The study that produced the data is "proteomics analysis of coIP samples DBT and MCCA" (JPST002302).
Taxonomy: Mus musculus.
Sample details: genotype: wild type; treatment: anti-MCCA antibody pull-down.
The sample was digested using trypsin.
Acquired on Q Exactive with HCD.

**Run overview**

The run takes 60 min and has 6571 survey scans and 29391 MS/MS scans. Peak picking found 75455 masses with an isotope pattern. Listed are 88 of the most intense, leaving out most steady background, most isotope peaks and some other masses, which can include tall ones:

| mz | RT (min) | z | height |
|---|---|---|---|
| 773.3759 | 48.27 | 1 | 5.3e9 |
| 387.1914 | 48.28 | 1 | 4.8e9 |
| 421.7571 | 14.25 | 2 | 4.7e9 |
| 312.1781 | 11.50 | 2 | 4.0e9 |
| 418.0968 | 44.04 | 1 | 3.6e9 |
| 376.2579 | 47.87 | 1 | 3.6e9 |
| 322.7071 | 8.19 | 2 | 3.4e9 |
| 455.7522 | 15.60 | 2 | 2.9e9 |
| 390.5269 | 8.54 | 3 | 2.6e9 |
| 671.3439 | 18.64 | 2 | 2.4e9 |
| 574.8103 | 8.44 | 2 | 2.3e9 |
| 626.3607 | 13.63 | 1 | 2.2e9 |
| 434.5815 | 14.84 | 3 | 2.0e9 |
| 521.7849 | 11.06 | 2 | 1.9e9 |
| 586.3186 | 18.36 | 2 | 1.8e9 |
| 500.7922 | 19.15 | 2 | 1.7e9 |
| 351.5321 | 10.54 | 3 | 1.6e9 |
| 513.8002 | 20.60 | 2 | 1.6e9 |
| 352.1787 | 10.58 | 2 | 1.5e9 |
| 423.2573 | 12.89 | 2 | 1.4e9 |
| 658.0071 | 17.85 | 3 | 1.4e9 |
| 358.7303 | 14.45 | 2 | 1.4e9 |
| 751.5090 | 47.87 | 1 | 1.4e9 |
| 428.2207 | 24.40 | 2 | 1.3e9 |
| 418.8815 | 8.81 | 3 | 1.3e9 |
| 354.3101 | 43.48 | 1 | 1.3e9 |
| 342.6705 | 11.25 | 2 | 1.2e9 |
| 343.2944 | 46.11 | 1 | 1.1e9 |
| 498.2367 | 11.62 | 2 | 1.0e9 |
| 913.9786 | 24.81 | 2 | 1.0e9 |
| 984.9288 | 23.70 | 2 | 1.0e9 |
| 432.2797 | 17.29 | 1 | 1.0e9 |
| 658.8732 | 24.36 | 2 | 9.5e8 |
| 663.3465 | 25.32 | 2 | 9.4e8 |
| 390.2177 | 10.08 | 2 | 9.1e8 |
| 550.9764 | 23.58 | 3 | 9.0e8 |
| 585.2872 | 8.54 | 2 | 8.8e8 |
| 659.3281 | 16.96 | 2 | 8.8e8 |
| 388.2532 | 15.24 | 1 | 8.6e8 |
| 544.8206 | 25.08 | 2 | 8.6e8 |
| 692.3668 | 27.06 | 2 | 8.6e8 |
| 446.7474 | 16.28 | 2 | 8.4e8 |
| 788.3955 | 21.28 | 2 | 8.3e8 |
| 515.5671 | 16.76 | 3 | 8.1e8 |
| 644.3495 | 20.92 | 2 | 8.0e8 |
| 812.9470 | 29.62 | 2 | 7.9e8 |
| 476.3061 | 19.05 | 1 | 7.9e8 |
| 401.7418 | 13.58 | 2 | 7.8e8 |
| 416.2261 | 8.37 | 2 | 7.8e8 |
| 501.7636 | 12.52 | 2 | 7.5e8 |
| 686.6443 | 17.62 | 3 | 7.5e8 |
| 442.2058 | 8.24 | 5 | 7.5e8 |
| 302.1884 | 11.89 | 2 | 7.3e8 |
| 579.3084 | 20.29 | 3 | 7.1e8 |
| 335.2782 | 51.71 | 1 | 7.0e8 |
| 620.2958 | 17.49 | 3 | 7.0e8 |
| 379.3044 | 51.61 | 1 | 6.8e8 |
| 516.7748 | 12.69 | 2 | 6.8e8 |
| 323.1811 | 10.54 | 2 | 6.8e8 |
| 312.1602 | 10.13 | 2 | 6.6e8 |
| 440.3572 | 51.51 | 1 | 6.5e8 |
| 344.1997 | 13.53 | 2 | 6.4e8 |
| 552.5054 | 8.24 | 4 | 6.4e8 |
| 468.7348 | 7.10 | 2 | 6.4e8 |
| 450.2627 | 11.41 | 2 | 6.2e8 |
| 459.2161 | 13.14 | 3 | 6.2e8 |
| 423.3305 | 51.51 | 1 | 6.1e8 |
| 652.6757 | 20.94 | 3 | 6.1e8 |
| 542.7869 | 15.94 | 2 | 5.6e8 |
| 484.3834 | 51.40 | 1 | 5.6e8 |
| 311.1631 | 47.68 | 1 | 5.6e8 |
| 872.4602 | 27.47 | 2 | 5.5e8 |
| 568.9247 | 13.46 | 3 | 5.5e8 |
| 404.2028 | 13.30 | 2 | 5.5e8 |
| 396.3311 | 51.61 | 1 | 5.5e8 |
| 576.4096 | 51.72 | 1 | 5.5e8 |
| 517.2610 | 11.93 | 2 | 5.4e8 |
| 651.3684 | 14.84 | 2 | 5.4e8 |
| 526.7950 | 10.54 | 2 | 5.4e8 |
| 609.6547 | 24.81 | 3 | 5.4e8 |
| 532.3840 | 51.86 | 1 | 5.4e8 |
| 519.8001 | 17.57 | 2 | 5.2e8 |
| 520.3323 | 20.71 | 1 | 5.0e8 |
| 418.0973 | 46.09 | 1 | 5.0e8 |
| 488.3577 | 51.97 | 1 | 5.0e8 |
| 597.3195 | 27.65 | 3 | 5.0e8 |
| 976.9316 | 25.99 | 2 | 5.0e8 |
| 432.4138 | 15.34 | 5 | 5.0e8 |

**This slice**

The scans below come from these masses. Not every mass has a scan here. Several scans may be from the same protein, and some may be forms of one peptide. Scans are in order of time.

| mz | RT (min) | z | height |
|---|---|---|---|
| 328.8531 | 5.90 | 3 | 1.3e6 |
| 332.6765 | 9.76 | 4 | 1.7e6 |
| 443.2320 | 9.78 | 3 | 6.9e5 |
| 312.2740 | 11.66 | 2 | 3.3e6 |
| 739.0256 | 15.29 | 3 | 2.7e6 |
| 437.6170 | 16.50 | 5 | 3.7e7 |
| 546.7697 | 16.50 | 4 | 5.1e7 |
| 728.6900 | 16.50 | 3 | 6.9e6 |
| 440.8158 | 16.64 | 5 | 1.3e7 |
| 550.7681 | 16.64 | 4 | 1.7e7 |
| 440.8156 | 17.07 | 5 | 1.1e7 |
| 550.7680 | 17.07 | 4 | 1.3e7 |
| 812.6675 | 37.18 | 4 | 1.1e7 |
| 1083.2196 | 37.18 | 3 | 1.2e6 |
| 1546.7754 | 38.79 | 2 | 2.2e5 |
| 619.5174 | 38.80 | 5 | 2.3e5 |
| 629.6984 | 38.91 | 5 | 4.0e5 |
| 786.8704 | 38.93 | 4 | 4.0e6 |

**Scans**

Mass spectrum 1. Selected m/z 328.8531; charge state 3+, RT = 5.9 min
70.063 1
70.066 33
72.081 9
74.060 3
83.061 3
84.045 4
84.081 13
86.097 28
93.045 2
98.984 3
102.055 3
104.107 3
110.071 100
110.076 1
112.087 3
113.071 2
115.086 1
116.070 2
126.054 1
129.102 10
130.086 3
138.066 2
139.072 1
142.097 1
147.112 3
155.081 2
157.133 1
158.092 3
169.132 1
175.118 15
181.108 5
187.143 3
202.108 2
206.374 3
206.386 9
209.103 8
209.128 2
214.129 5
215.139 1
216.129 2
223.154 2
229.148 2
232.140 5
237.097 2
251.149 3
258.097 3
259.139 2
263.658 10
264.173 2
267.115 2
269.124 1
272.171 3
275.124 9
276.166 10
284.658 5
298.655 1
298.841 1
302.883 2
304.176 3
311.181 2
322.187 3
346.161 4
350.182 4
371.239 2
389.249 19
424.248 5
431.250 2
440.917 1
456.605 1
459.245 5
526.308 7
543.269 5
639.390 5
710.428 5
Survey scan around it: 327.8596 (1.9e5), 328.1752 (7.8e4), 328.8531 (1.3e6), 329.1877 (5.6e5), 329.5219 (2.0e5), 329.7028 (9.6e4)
Fragment assignments: 175.118 = y1 +R, 276.166 = y2 +T, 389.249 = y3 +L, 526.308 = y4 +H, 263.658 = y4++, 639.390 = y5 +L, 710.428 = y6 +A, 424.248 = y7++ +H, 275.124 = b2 +HH, 138.066 = b2++, 346.161 = b3 +A, 459.245 = b4 +L, 298.655 = b5++ +H, 158.092 = y1-NH3, 259.139 = y2-NH3, 371.239 = y3-H2O, 431.250 = a4, 181.108 = int. HA-CO, 187.143 = int. LT-CO, 209.103 = int. HA, 215.139 = int. LT, 223.154 = int. LH-CO, 251.149 = int. LH, 322.187 = int. HAL, 74.060 = immonium T, 86.097 = immonium L/I, 110.071 = immonium H, 112.087 = immonium R-NH3
First choice: HHALHLTR
Conf.: 0.99
Protein: Methylcrotonoyl-CoA carboxylase beta chain, mitochondrial (Mccc2, Q3ULD5)

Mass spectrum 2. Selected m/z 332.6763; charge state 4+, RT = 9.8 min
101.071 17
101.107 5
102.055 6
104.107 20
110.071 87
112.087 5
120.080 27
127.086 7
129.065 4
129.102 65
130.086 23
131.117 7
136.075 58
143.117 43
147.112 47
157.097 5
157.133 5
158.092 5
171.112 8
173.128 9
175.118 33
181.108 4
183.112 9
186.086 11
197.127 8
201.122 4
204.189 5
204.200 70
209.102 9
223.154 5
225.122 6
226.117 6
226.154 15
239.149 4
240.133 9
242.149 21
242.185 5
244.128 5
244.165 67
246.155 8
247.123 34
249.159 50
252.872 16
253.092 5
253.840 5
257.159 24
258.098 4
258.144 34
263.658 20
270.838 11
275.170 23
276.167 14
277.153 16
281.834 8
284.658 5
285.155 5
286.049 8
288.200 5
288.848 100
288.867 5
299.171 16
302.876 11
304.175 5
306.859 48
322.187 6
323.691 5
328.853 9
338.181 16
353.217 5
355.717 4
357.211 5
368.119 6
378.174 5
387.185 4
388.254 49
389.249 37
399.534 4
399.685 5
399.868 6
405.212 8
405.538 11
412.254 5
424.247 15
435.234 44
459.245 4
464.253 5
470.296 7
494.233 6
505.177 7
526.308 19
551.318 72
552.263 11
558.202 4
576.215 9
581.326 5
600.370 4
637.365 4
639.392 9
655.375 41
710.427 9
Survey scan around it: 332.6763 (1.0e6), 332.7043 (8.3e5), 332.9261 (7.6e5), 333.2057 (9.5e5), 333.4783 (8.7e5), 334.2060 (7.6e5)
Compared with scan 1, the neutral mass is about 343.14 Da heavier. The peaks in common include scan 1's y1, y2, y3, y4, y4++, y5, y6 and y7++.
Fragment assignments: 175.118 = y1 +R, 276.167 = y2 +T, 389.249 = y3 +L, 526.308 = y4 +H, 263.658 = y4++, 639.392 = y5 +L, 710.427 = y6 +A, 355.717 = y6++, 424.247 = y7++ +H, 328.853 = y8+++ +H, 405.538 = y10+++ +DD, 158.092 = y1-NH3, 201.122 = a2, 110.071 = immonium H, 112.087 = immonium R-NH3
First choice: LDDHHALHLTR
Conf.: 0.99
Protein: Methylcrotonoyl-CoA carboxylase beta chain, mitochondrial (Mccc2, Q3ULD5)

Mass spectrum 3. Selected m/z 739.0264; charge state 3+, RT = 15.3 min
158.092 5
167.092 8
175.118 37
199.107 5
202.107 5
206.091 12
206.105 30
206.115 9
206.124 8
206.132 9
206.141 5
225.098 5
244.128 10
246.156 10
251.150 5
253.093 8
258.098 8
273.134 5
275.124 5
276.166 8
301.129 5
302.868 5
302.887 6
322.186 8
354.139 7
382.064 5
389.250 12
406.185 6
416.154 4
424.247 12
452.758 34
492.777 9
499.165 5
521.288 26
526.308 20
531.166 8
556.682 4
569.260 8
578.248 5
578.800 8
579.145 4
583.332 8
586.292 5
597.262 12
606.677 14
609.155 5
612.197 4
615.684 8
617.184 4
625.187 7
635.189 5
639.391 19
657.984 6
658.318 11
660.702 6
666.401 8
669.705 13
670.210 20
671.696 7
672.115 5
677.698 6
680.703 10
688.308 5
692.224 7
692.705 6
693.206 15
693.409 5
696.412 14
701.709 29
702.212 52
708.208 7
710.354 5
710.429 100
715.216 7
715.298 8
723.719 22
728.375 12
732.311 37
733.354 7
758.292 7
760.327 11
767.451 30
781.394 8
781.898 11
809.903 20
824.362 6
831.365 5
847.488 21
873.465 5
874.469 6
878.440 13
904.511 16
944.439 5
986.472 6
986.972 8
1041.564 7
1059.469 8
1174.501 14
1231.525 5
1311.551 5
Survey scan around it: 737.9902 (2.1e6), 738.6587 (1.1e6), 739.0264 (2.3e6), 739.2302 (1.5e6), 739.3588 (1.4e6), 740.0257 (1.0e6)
Fragment assignments: 175.118 = y1 +R, 276.166 = y2 +T, 389.250 = y3 +L, 526.308 = y4 +H, 639.391 = y5 +L, 710.429 = y6 +A, 904.511 = y7 +H[Carbamidomethyl], 452.758 = y7++, 1041.564 = y8 +H, 521.288 = y8++, 578.800 = y9++ +D, 728.375 = y12++ +ALD, 809.903 = y13++ +Y, 878.440 = y14++ +H, 986.472 = y16++ +TD, 657.984 = y16+++, 244.128 = b3 +SGV, 597.262 = b6 +TDH, 760.327 = b7 +Y, 831.365 = b8 +A, 944.439 = b9 +L, 1059.469 = b10 +D, 1174.501 = b11 +D, 1311.551 = b12 +H, 158.092 = y1-NH3, 693.409 = y6-NH3, 733.354 = precursor-NH3+++, 322.186 = int. ALH, 354.139 = int. TDH, 416.154 = int. DHY, 658.318 = y16+++ iso1, 986.972 = y16++ iso1
First choice: SGVTDHYALDDHH[Carbamidomethyl]ALHLTR
Conf.: 0.40
Next best: SGVTDHYALDDH[Carbamidomethyl]HALHLTR, probability 0.20; SGVTDHYALDDHHALH[Carbamidomethyl]LTR, probability 0.10
Protein: Methylcrotonoyl-CoA carboxylase beta chain, mitochondrial (Mccc2, Q3ULD5), if the peptide is right

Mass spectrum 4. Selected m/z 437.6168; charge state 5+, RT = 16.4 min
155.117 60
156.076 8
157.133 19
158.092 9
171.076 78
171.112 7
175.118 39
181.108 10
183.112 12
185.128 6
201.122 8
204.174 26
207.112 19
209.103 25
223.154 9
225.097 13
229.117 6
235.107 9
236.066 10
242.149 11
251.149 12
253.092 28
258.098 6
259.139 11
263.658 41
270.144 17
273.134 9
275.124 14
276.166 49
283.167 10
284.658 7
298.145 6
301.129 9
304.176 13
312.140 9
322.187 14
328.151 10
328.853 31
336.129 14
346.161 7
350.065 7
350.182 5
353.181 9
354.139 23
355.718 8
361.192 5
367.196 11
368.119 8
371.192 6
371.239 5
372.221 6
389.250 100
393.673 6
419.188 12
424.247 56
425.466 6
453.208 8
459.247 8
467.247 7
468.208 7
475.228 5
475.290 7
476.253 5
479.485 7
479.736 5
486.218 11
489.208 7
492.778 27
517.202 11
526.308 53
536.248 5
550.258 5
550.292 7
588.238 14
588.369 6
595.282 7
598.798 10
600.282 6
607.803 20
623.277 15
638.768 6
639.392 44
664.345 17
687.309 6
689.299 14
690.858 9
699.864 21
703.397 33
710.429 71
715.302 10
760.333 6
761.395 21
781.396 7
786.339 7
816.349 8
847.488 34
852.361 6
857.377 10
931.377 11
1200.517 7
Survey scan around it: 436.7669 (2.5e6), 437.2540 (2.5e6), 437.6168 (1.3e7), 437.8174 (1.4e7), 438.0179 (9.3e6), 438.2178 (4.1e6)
Relative to scan 2, this peptide measures about 856.37 Da heavier. The peaks in common include that scan's y3, y4, y4++, y5, y6, y6++, y7++ and y8+++.
Fragment assignments: 175.118 = y1 +R, 276.166 = y2 +T, 389.250 = y3 +L, 526.308 = y4 +H, 263.658 = y4++, 639.392 = y5 +L, 710.429 = y6 +A, 355.718 = y6++, 847.488 = y7 +H, 424.247 = y7++, 283.167 = y7+++, 492.778 = y8++ +H, 328.853 = y8+++, 550.292 = y9++ +D, 367.196 = y9+++, 607.803 = y10++ +D, 664.345 = y11++ +L, 699.864 = y12++ +A, 781.396 = y13++ +Y, 171.076 = b2 +[Delta:H(2)C(2)]-SG, 270.144 = b3 +V, 371.192 = b4 +T, 486.218 = b5 +D, 623.277 = b6 +H, 312.140 = b6++, 786.339 = b7 +Y, 393.673 = b7++, 857.377 = b8 +A, 1200.517 = b11 +LDD, 158.092 = y1-NH3, 259.139 = y2-NH3, 371.239 = y3-H2O, 372.221 = y3-NH3, 598.798 = y10-H2O++, 690.858 = y12-H2O++, 353.181 = b4-H2O, 468.208 = b5-H2O, 242.149 = a3, 595.282 = a6, 157.133 = int. AL-CO, 181.108 = int. HA-CO, 183.112 = int. VT-H2O, 185.128 = int. AL, 201.122 = int. VT, 207.112 = int. YA-CO, 209.103 = int. HA, 223.154 = int. LH-CO, 225.097 = int. DH-CO, 229.117 = int. LD, 235.107 = int. YA, 251.149 = int. LH, 253.092 = int. DH, 273.134 = int. HY-CO, 275.124 = int. HH, 301.129 = int. HY, 322.187 = int. HAL, 336.129 = int. TDH-H2O, 346.161 = int. HHA, 354.139 = int. TDH, 368.119 = int. DDH, 453.208 = int. VTDH, 459.247 = int. HHAL, 517.202 = int. TDHY
First choice: [Delta:H(2)C(2)]-SGVTDHYALDDHHALHLTR
Conf.: 0.90
Protein: Methylcrotonoyl-CoA carboxylase beta chain, mitochondrial (Mccc2, Q3ULD5)

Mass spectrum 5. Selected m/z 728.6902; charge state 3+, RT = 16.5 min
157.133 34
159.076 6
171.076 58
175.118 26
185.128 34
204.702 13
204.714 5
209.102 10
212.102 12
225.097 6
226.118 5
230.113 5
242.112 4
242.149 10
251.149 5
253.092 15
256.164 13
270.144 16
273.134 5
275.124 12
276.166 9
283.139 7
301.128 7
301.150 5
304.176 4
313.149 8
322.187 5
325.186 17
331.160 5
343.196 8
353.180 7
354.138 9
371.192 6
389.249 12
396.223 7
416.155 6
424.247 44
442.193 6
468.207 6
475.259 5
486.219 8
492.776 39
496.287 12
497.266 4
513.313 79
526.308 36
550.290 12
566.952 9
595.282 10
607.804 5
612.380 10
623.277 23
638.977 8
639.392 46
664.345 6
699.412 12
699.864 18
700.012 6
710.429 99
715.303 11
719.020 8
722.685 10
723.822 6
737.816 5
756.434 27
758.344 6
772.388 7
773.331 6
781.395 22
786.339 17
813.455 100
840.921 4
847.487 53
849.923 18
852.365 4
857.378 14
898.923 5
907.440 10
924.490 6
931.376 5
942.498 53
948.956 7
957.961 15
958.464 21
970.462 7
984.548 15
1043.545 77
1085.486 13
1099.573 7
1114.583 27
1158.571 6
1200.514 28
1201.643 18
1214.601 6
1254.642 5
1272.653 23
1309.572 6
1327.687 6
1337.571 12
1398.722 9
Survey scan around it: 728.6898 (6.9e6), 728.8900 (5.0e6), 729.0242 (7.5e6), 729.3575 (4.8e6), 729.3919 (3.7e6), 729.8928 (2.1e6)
Same neutral mass as scan 4, in a different charge state and at about the same time. Shared peaks include scan 4's y7, y7++, y8++, y9++, y10++, y11++, y12++ and y13++.
Fragment assignments: 175.118 = y1 +R, 276.166 = y2 +T, 389.249 = y3 +L, 526.308 = y4 +H, 639.392 = y5 +L, 710.429 = y6 +A, 847.487 = y7 +H, 424.247 = y7++, 984.548 = y8 +H, 492.776 = y8++, 1099.573 = y9 +D, 550.290 = y9++, 1214.601 = y10 +D, 607.804 = y10++, 1327.687 = y11 +L, 664.345 = y11++, 1398.722 = y12 +A, 699.864 = y12++, 781.395 = y13++ +Y, 849.923 = y14++ +H, 907.440 = y15++ +D, 957.961 = y16++ +T, 638.977 = y16+++, 171.076 = b2 +[Delta:H(2)C(2)]-SG, 270.144 = b3 +V, 371.192 = b4 +T, 486.219 = b5 +D, 623.277 = b6 +H, 786.339 = b7 +Y, 857.378 = b8 +A, 970.462 = b9 +L, 1085.486 = b10 +D, 1200.514 = b11 +D, 1337.571 = b12 +H, 737.816 = b13++ +H, 773.331 = b14++ +A, 772.388 = y13-H2O++, 840.921 = y14-H2O++, 898.923 = y15-NH3++, 948.956 = y16-H2O++, 353.180 = b4-H2O, 468.207 = b5-H2O, 242.149 = a3, 343.196 = a4, 595.282 = a6, 758.344 = a7, 1309.572 = a12, 722.685 = precursor-H2O+++, 157.133 = int. AL-CO, 185.128 = int. AL, 209.102 = int. HA, 225.097 = int. DH-CO, 251.149 = int. LH, 253.092 = int. DH, 273.134 = int. HY-CO, 275.124 = int. HH, 301.128 = int. HY, 322.187 = int. HAL, 354.138 = int. TDH, 416.155 = int. DHY, 958.464 = y16++ iso1
First choice: [Delta:H(2)C(2)]-SGVTDHYALDDHHALHLTR
Conf.: 0.80
Protein: Methylcrotonoyl-CoA carboxylase beta chain, mitochondrial (Mccc2, Q3ULD5), if the peptide is right

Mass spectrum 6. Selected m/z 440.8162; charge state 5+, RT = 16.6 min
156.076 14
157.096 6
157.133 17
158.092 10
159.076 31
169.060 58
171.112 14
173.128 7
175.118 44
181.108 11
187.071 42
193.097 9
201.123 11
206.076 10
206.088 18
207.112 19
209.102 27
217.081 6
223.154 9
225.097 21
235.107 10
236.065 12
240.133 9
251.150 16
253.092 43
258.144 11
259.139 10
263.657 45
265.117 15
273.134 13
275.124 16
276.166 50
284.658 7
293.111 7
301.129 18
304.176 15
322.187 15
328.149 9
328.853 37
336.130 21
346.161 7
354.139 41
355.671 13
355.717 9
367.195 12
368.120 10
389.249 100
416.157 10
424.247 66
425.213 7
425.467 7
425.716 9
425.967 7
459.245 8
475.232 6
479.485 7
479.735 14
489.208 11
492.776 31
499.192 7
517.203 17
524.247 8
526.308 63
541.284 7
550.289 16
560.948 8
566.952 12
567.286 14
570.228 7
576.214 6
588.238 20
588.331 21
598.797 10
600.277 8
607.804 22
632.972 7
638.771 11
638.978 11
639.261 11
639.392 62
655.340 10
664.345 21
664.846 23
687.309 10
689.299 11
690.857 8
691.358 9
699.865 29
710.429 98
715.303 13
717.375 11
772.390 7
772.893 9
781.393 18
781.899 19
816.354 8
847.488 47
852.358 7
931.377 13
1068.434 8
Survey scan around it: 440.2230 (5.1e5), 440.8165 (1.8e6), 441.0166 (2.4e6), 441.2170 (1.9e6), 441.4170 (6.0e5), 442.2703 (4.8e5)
Relative to scan 4, the neutral mass is about 16.00 Da heavier. Recurring here: that scan's y8++, y8+++, y9++, y9+++, y10++, y11++, y12++ and y13++. Moved by the same mass: that scan's b2 to 187.071.
Fragment assignments: 175.118 = y1 +R, 276.166 = y2 +T, 389.249 = y3 +L, 526.308 = y4 +H, 263.657 = y4++, 639.392 = y5 +L, 710.429 = y6 +A, 355.717 = y6++, 847.488 = y7 +H, 424.247 = y7++, 492.776 = y8++ +H, 328.853 = y8+++, 550.289 = y9++ +D, 367.195 = y9+++, 607.804 = y10++ +D, 664.345 = y11++ +L, 699.865 = y12++ +A, 781.393 = y13++ +Y, 566.952 = y14+++ +H, 638.978 = y16+++ +TD, 187.071 = b2 +[Acetyl]-SG, 158.092 = y1-NH3, 259.139 = y2-NH3, 541.284 = y9-H2O++, 598.797 = y10-H2O++, 655.340 = y11-H2O++, 690.857 = y12-H2O++, 772.390 = y13-H2O++, 169.060 = b2-H2O, 159.076 = a2, 258.144 = a3, 157.096 = int. GV, 173.128 = int. VT-CO, 181.108 = int. HA-CO, 201.123 = int. VT, 207.112 = int. YA-CO, 209.102 = int. HA, 217.081 = int. TD, 223.154 = int. LH-CO, 225.097 = int. DH-CO, 235.107 = int. YA, 251.150 = int. LH, 253.092 = int. DH, 273.134 = int. HY-CO, 275.124 = int. HH, 301.129 = int. HY, 322.187 = int. HAL, 336.130 = int. TDH-H2O, 346.161 = int. HHA, 354.139 = int. TDH, 368.120 = int. DDH, 416.157 = int. DHY, 459.245 = int. HHAL, 517.203 = int. TDHY, 567.286 = y14+++ iso1, 664.846 = y11++ iso1, 691.358 = y12-H2O++ iso1, 772.893 = y13-H2O++ iso1, 781.899 = y13++ iso1
First choice: [Acetyl]-SGVTDHYALDDHHALHLTR
Conf.: 0.90
Protein: Methylcrotonoyl-CoA carboxylase beta chain, mitochondrial (Mccc2, Q3ULD5)

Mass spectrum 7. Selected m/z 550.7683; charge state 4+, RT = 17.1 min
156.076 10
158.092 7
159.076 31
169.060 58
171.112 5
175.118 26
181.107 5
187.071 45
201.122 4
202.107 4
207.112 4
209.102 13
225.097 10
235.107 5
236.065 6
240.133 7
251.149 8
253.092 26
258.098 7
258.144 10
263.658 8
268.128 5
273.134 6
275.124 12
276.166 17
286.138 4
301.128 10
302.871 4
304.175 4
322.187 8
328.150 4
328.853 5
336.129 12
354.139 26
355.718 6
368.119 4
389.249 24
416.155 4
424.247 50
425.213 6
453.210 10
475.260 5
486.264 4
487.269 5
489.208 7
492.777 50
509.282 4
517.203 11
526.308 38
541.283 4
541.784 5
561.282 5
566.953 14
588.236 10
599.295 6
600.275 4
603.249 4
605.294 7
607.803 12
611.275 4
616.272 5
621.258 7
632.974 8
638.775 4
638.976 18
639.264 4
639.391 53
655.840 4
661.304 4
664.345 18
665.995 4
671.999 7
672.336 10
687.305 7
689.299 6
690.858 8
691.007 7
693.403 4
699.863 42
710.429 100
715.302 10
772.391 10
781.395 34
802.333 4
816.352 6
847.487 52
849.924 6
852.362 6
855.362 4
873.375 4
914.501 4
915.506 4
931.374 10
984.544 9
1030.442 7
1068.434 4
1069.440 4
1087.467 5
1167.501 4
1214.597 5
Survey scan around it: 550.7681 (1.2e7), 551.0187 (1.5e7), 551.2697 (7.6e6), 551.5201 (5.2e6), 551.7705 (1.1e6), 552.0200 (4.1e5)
Same neutral mass as scan 6, in a different charge state and at about the same time. Shared peaks include scan 6's y8++, y8+++, y10++, y11++, y12++, y13++, y14+++ and y16+++.
Fragment assignments: 175.118 = y1 +R, 276.166 = y2 +T, 389.249 = y3 +L, 526.308 = y4 +H, 263.658 = y4++, 639.391 = y5 +L, 710.429 = y6 +A, 355.718 = y6++, 847.487 = y7 +H, 424.247 = y7++, 984.544 = y8 +H, 492.777 = y8++, 328.853 = y8+++, 1214.597 = y10 +DD, 607.803 = y10++, 664.345 = y11++ +L, 699.863 = y12++ +A, 781.395 = y13++ +Y, 849.924 = y14++ +H, 566.953 = y14+++, 605.294 = y15+++ +D, 638.976 = y16+++ +T, 671.999 = y17+++ +V, 691.007 = y18+++ +G, 187.071 = b2 +[Acetyl]-SG, 286.138 = b3 +V, 802.333 = b7, 873.375 = b8 +A, 158.092 = y1-NH3, 509.282 = y4-NH3, 693.403 = y6-NH3, 541.283 = y9-H2O++, 599.295 = y10-NH3++, 690.858 = y12-H2O++, 772.391 = y13-H2O++, 169.060 = b2-H2O, 268.128 = b3-H2O, 621.258 = b6-H2O, 855.362 = b8-H2O, 159.076 = a2, 258.144 = a3, 181.107 = int. HA-CO, 201.122 = int. VT, 207.112 = int. YA-CO, 209.102 = int. HA, 225.097 = int. DH-CO, 235.107 = int. YA, 251.149 = int. LH, 253.092 = int. DH, 273.134 = int. HY-CO, 275.124 = int. HH, 301.128 = int. HY, 322.187 = int. HAL, 336.129 = int. TDH-H2O, 354.139 = int. TDH, 368.119 = int. DDH, 416.155 = int. DHY, 453.210 = int. VTDH, 517.203 = int. TDHY, 541.784 = y9-H2O++ iso1, 672.336 = y17+++ iso1
First choice: [Acetyl]-SGVTDHYALDDHHALHLTR
Conf.: 0.90
Protein: Methylcrotonoyl-CoA carboxylase beta chain, mitochondrial (Mccc2, Q3ULD5)

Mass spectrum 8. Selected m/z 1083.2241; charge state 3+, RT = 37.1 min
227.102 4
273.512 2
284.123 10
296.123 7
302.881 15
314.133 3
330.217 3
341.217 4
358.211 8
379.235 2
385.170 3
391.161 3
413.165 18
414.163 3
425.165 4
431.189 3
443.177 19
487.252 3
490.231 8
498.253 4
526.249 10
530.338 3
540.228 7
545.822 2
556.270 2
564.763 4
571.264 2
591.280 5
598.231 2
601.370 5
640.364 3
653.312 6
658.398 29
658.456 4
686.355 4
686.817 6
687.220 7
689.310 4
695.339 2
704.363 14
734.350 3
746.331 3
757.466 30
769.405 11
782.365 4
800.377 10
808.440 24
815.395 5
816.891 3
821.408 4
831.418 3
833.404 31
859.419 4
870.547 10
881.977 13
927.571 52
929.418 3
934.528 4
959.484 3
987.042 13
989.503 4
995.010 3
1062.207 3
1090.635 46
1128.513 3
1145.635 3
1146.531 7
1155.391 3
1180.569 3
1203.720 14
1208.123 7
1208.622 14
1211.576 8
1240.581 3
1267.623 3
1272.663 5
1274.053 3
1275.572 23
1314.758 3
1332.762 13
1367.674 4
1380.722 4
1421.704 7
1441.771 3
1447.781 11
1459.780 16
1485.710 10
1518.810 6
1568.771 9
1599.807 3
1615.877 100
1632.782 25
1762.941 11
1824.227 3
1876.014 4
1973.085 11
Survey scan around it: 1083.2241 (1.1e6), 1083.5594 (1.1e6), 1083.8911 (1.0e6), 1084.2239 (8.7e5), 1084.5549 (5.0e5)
Fragment assignments: 530.338 = y4, 601.370 = y5 +A, 658.398 = y6 +G, 757.466 = y7 +V, 379.235 = y7++, 870.547 = y8 +I, 927.571 = y9 +G, 1090.635 = y10 +Y, 545.822 = y10++, 1203.720 = y11 +L, 1332.762 = y12 +E, 1447.781 = y13 +D, 1518.810 = y14 +A, 1615.877 = y15 +P, 808.440 = y15++, 1762.941 = y16 +F, 881.977 = y16++, 1876.014 = y17 +L, 1973.085 = y18 +P, 987.042 = y18++, 1208.123 = y22++, 391.161 = b3 +KM[Oxidation]D, 490.231 = b4 +V, 591.280 = b5 +T, 704.363 = b6 +I, 833.404 = b7 +E, 1146.531 = b10 +PSE, 1275.572 = b11 +E, 686.817 = b12++ +P, 1485.710 = b13 +L, 1632.782 = b14 +F, 816.891 = b14++, 1314.758 = y12-H2O, 640.364 = b6-CH4SO, 686.355 = b6-H2O, 769.405 = b7-CH4SO, 815.395 = b7-H2O, 1128.513 = b10-H2O, 564.763 = b10-H2O++, 1211.576 = b11-CH4SO, 1421.704 = b13-CH4SO, 734.350 = b13-H2O++, 1568.771 = b14-CH4SO, 227.102 = int. EP, 284.123 = int. PAD, 296.123 = int. EPS-H2O, 314.133 = int. EPS, 341.217 = int. IVGA, 358.211 = int. PLF, 413.165 = int. PADE, 431.189 = int. FPAD, 443.177 = int. EPSE, 487.252 = int. EPLF, 526.249 = int. PADEL, 540.228 = int. PSEEP, 653.312 = int. PSEEPL, 689.310 = int. PADELY, 1208.622 = y22++ iso1
First choice: KM[Oxidation]DVTIEPSEEPLFPADELYGIVGANLKR
Conf.: 0.99
Protein: Methylcrotonoyl-CoA carboxylase beta chain, mitochondrial (Mccc2, Q3ULD5)

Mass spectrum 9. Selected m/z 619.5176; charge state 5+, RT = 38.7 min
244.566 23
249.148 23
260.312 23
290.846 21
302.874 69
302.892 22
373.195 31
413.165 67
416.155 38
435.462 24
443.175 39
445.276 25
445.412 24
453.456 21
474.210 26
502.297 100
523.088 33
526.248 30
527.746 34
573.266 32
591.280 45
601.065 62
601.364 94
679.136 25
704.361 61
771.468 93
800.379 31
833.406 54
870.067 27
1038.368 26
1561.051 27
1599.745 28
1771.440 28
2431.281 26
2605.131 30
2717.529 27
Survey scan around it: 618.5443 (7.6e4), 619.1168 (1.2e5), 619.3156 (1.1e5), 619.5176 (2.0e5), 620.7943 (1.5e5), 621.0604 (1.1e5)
Fragment assignments: 445.276 = y4, 502.297 = y5 +G, 601.364 = y6 +V, 771.468 = y8 +GI, 591.280 = b5, 704.361 = b6 +I, 833.406 = b7 +E, 573.266 = b5-H2O, 413.165 = int. PADE, 443.175 = int. EPSE, 526.248 = int. PADEL
First choice: KM[Oxidation]DVTIEPSEEPLFPADELYGIVGANLK with an M+2 precursor
Conf.: 0.90
Protein: Methylcrotonoyl-CoA carboxylase beta chain, mitochondrial (Mccc2, Q3ULD5)

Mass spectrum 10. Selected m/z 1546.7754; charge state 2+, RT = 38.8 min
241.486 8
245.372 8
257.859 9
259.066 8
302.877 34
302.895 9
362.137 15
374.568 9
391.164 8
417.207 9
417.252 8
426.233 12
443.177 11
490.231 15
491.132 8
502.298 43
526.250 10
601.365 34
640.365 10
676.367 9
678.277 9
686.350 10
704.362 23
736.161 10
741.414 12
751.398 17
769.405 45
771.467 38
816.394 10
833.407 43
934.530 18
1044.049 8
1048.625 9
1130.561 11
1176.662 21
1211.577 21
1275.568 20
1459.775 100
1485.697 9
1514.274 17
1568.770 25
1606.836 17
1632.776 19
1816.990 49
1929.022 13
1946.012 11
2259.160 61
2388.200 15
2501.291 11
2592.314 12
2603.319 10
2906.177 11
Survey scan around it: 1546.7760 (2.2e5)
Fragment assignments: 502.298 = y5, 601.365 = y6 +V, 771.467 = y8 +GI, 934.530 = y9 +Y, 1176.662 = y11 +EL, 1459.775 = y14 +PAD, 1606.836 = y15 +F, 1816.990 = y17 +PL, 1946.012 = y18 +E, 2259.160 = y21 +PSE, 2388.200 = y22 +E, 2501.291 = y23 +I, 391.164 = b3 +KM[Oxidation]D, 490.231 = b4 +V, 704.362 = b6 +TI, 833.407 = b7 +E, 1275.568 = b11, 1485.697 = b13 +PL, 1632.776 = b14 +F, 1929.022 = y18-NH3, 426.233 = b4-CH4SO, 640.365 = b6-CH4SO, 686.350 = b6-H2O, 769.405 = b7-CH4SO, 1211.577 = b11-CH4SO, 1568.770 = b14-CH4SO, 676.367 = a6, 1514.274 = precursor-CH4SO++, 362.137 = int. M[Oxidation]DV, 443.177 = int. EPSE, 526.250 = int. PADEL
First choice: KM[Oxidation]DVTIEPSEEPLFPADELYGIVGANLK with an M+1 precursor
Conf.: 0.99
Protein: Methylcrotonoyl-CoA carboxylase beta chain, mitochondrial (Mccc2, Q3ULD5)

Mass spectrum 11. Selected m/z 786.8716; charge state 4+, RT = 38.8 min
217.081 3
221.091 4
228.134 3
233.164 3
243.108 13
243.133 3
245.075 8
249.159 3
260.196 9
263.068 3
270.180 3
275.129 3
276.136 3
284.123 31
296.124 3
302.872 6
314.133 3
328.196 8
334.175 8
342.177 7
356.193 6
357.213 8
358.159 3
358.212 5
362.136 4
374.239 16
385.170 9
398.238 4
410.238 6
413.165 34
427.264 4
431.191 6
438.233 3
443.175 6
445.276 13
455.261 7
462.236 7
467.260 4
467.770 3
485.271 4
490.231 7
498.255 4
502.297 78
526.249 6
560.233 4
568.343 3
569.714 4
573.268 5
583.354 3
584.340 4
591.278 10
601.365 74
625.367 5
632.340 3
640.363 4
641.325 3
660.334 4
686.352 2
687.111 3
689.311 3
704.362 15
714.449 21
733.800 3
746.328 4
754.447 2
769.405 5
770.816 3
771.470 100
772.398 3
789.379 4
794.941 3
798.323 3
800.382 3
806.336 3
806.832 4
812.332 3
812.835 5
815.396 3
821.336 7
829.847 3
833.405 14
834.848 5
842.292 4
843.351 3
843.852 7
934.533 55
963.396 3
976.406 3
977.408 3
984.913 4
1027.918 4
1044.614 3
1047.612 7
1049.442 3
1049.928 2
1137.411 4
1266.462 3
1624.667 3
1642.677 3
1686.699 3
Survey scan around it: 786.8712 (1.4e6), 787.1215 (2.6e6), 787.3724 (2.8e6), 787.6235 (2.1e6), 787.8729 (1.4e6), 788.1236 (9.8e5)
Compared with scan 8, the neutral mass is about 103.19 Da lighter. The peaks in common include that scan's b4, b5, b6 and b7.
Fragment assignments: 260.196 = y2 +LK, 374.239 = y3 +N, 445.276 = y4 +A, 502.297 = y5 +G, 601.365 = y6 +V, 714.449 = y7 +I, 771.470 = y8 +G, 934.533 = y9 +Y, 467.770 = y9++, 1047.612 = y10 +L, 276.136 = b2 +KM[Oxidation], 490.231 = b4 +DV, 591.278 = b5 +T, 704.362 = b6 +I, 833.405 = b7 +E, 843.351 = b14++, 984.913 = b17++ +PAD, 357.213 = y3-NH3, 427.264 = y4-H2O, 485.271 = y5-NH3, 584.340 = y6-NH3, 754.447 = y8-NH3, 573.268 = b5-H2O, 640.363 = b6-CH4SO, 686.352 = b6-H2O, 769.405 = b7-CH4SO, 815.396 = b7-H2O, 462.236 = a4, 217.081 = int. DE-CO, 221.091 = int. YG, 228.134 = int. NL, 243.108 = int. GAN, 243.133 = int. IE, 245.075 = int. DE, 263.068 = int. M[Oxidation]D, 270.180 = int. GIV, 284.123 = int. PAD, 296.124 = int. EPS-H2O, 314.133 = int. EPS, 334.175 = int. LYG, 342.177 = int. VGAN, 356.193 = int. GANL, 358.159 = int. DEL, 358.212 = int. PLF, 362.136 = int. M[Oxidation]DV, 413.165 = int. PADE, 431.191 = int. FPAD, 455.261 = int. PLFP, 526.249 = int. PADEL, 641.325 = int. PLFPAD, 689.311 = int. PADELY
First choice: KM[Oxidation]DVTIEPSEEPLFPADELYGIVGANLK and an iron(III) ion in place of three protons (+52.911 Da), position not fixed by the fragments
Conf.: 0.90
Protein: Methylcrotonoyl-CoA carboxylase beta chain, mitochondrial (Mccc2, Q3ULD5)

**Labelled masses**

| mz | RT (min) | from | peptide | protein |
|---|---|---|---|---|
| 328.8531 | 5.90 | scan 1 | HHALHLTR | Mccc2 |
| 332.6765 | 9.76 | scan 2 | LDDHHALHLTR | Mccc2 |
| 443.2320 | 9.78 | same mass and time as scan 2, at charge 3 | LDDHHALHLTR | Mccc2 |
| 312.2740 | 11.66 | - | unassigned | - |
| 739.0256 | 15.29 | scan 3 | SGVTDHYALDDHH[Carbamidomethyl]ALHLTR (only a guess) | Mccc2, if the peptide is right |
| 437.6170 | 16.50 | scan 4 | [Delta:H(2)C(2)]-SGVTDHYALDDHHALHLTR | Mccc2 |
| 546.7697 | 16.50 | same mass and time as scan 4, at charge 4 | [Delta:H(2)C(2)]-SGVTDHYALDDHHALHLTR | Mccc2 |
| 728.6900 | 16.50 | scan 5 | [Delta:H(2)C(2)]-SGVTDHYALDDHHALHLTR (uncertain) | Mccc2, if the peptide is right |
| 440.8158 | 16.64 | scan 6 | [Acetyl]-SGVTDHYALDDHHALHLTR | Mccc2 |
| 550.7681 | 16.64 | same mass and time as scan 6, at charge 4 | [Acetyl]-SGVTDHYALDDHHALHLTR | Mccc2 |
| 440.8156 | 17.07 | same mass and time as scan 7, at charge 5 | [Acetyl]-SGVTDHYALDDHHALHLTR | Mccc2 |
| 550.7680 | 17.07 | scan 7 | [Acetyl]-SGVTDHYALDDHHALHLTR | Mccc2 |
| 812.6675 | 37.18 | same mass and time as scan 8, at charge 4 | KM[Oxidation]DVTIEPSEEPLFPADELYGIVGANLKR | Mccc2 |
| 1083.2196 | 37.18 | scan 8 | KM[Oxidation]DVTIEPSEEPLFPADELYGIVGANLKR | Mccc2 |
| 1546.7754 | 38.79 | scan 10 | KM[Oxidation]DVTIEPSEEPLFPADELYGIVGANLK with an M+1 precursor | Mccc2 |
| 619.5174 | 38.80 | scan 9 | KM[Oxidation]DVTIEPSEEPLFPADELYGIVGANLK with an M+2 precursor | Mccc2 |
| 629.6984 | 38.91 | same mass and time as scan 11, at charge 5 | KM[Oxidation]DVTIEPSEEPLFPADELYGIVGANLK with an iron(III) ion in place of three protons (+52.911 Da) (unlocalised) | Mccc2 |
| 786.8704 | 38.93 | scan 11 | KM[Oxidation]DVTIEPSEEPLFPADELYGIVGANLK with an iron(III) ion in place of three protons (+52.911 Da); the site is not settled | Mccc2 |

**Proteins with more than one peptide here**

- Scans 1, 2, 4, 6, 7, 8, 9, 10 and 11: 5 peptides of Methylcrotonoyl-CoA carboxylase beta chain, mitochondrial (Mccc2, Q3ULD5). These scans cover residues 270-288 and 299-327 of its 563 residues. Scans 3 and 5 may belong here too.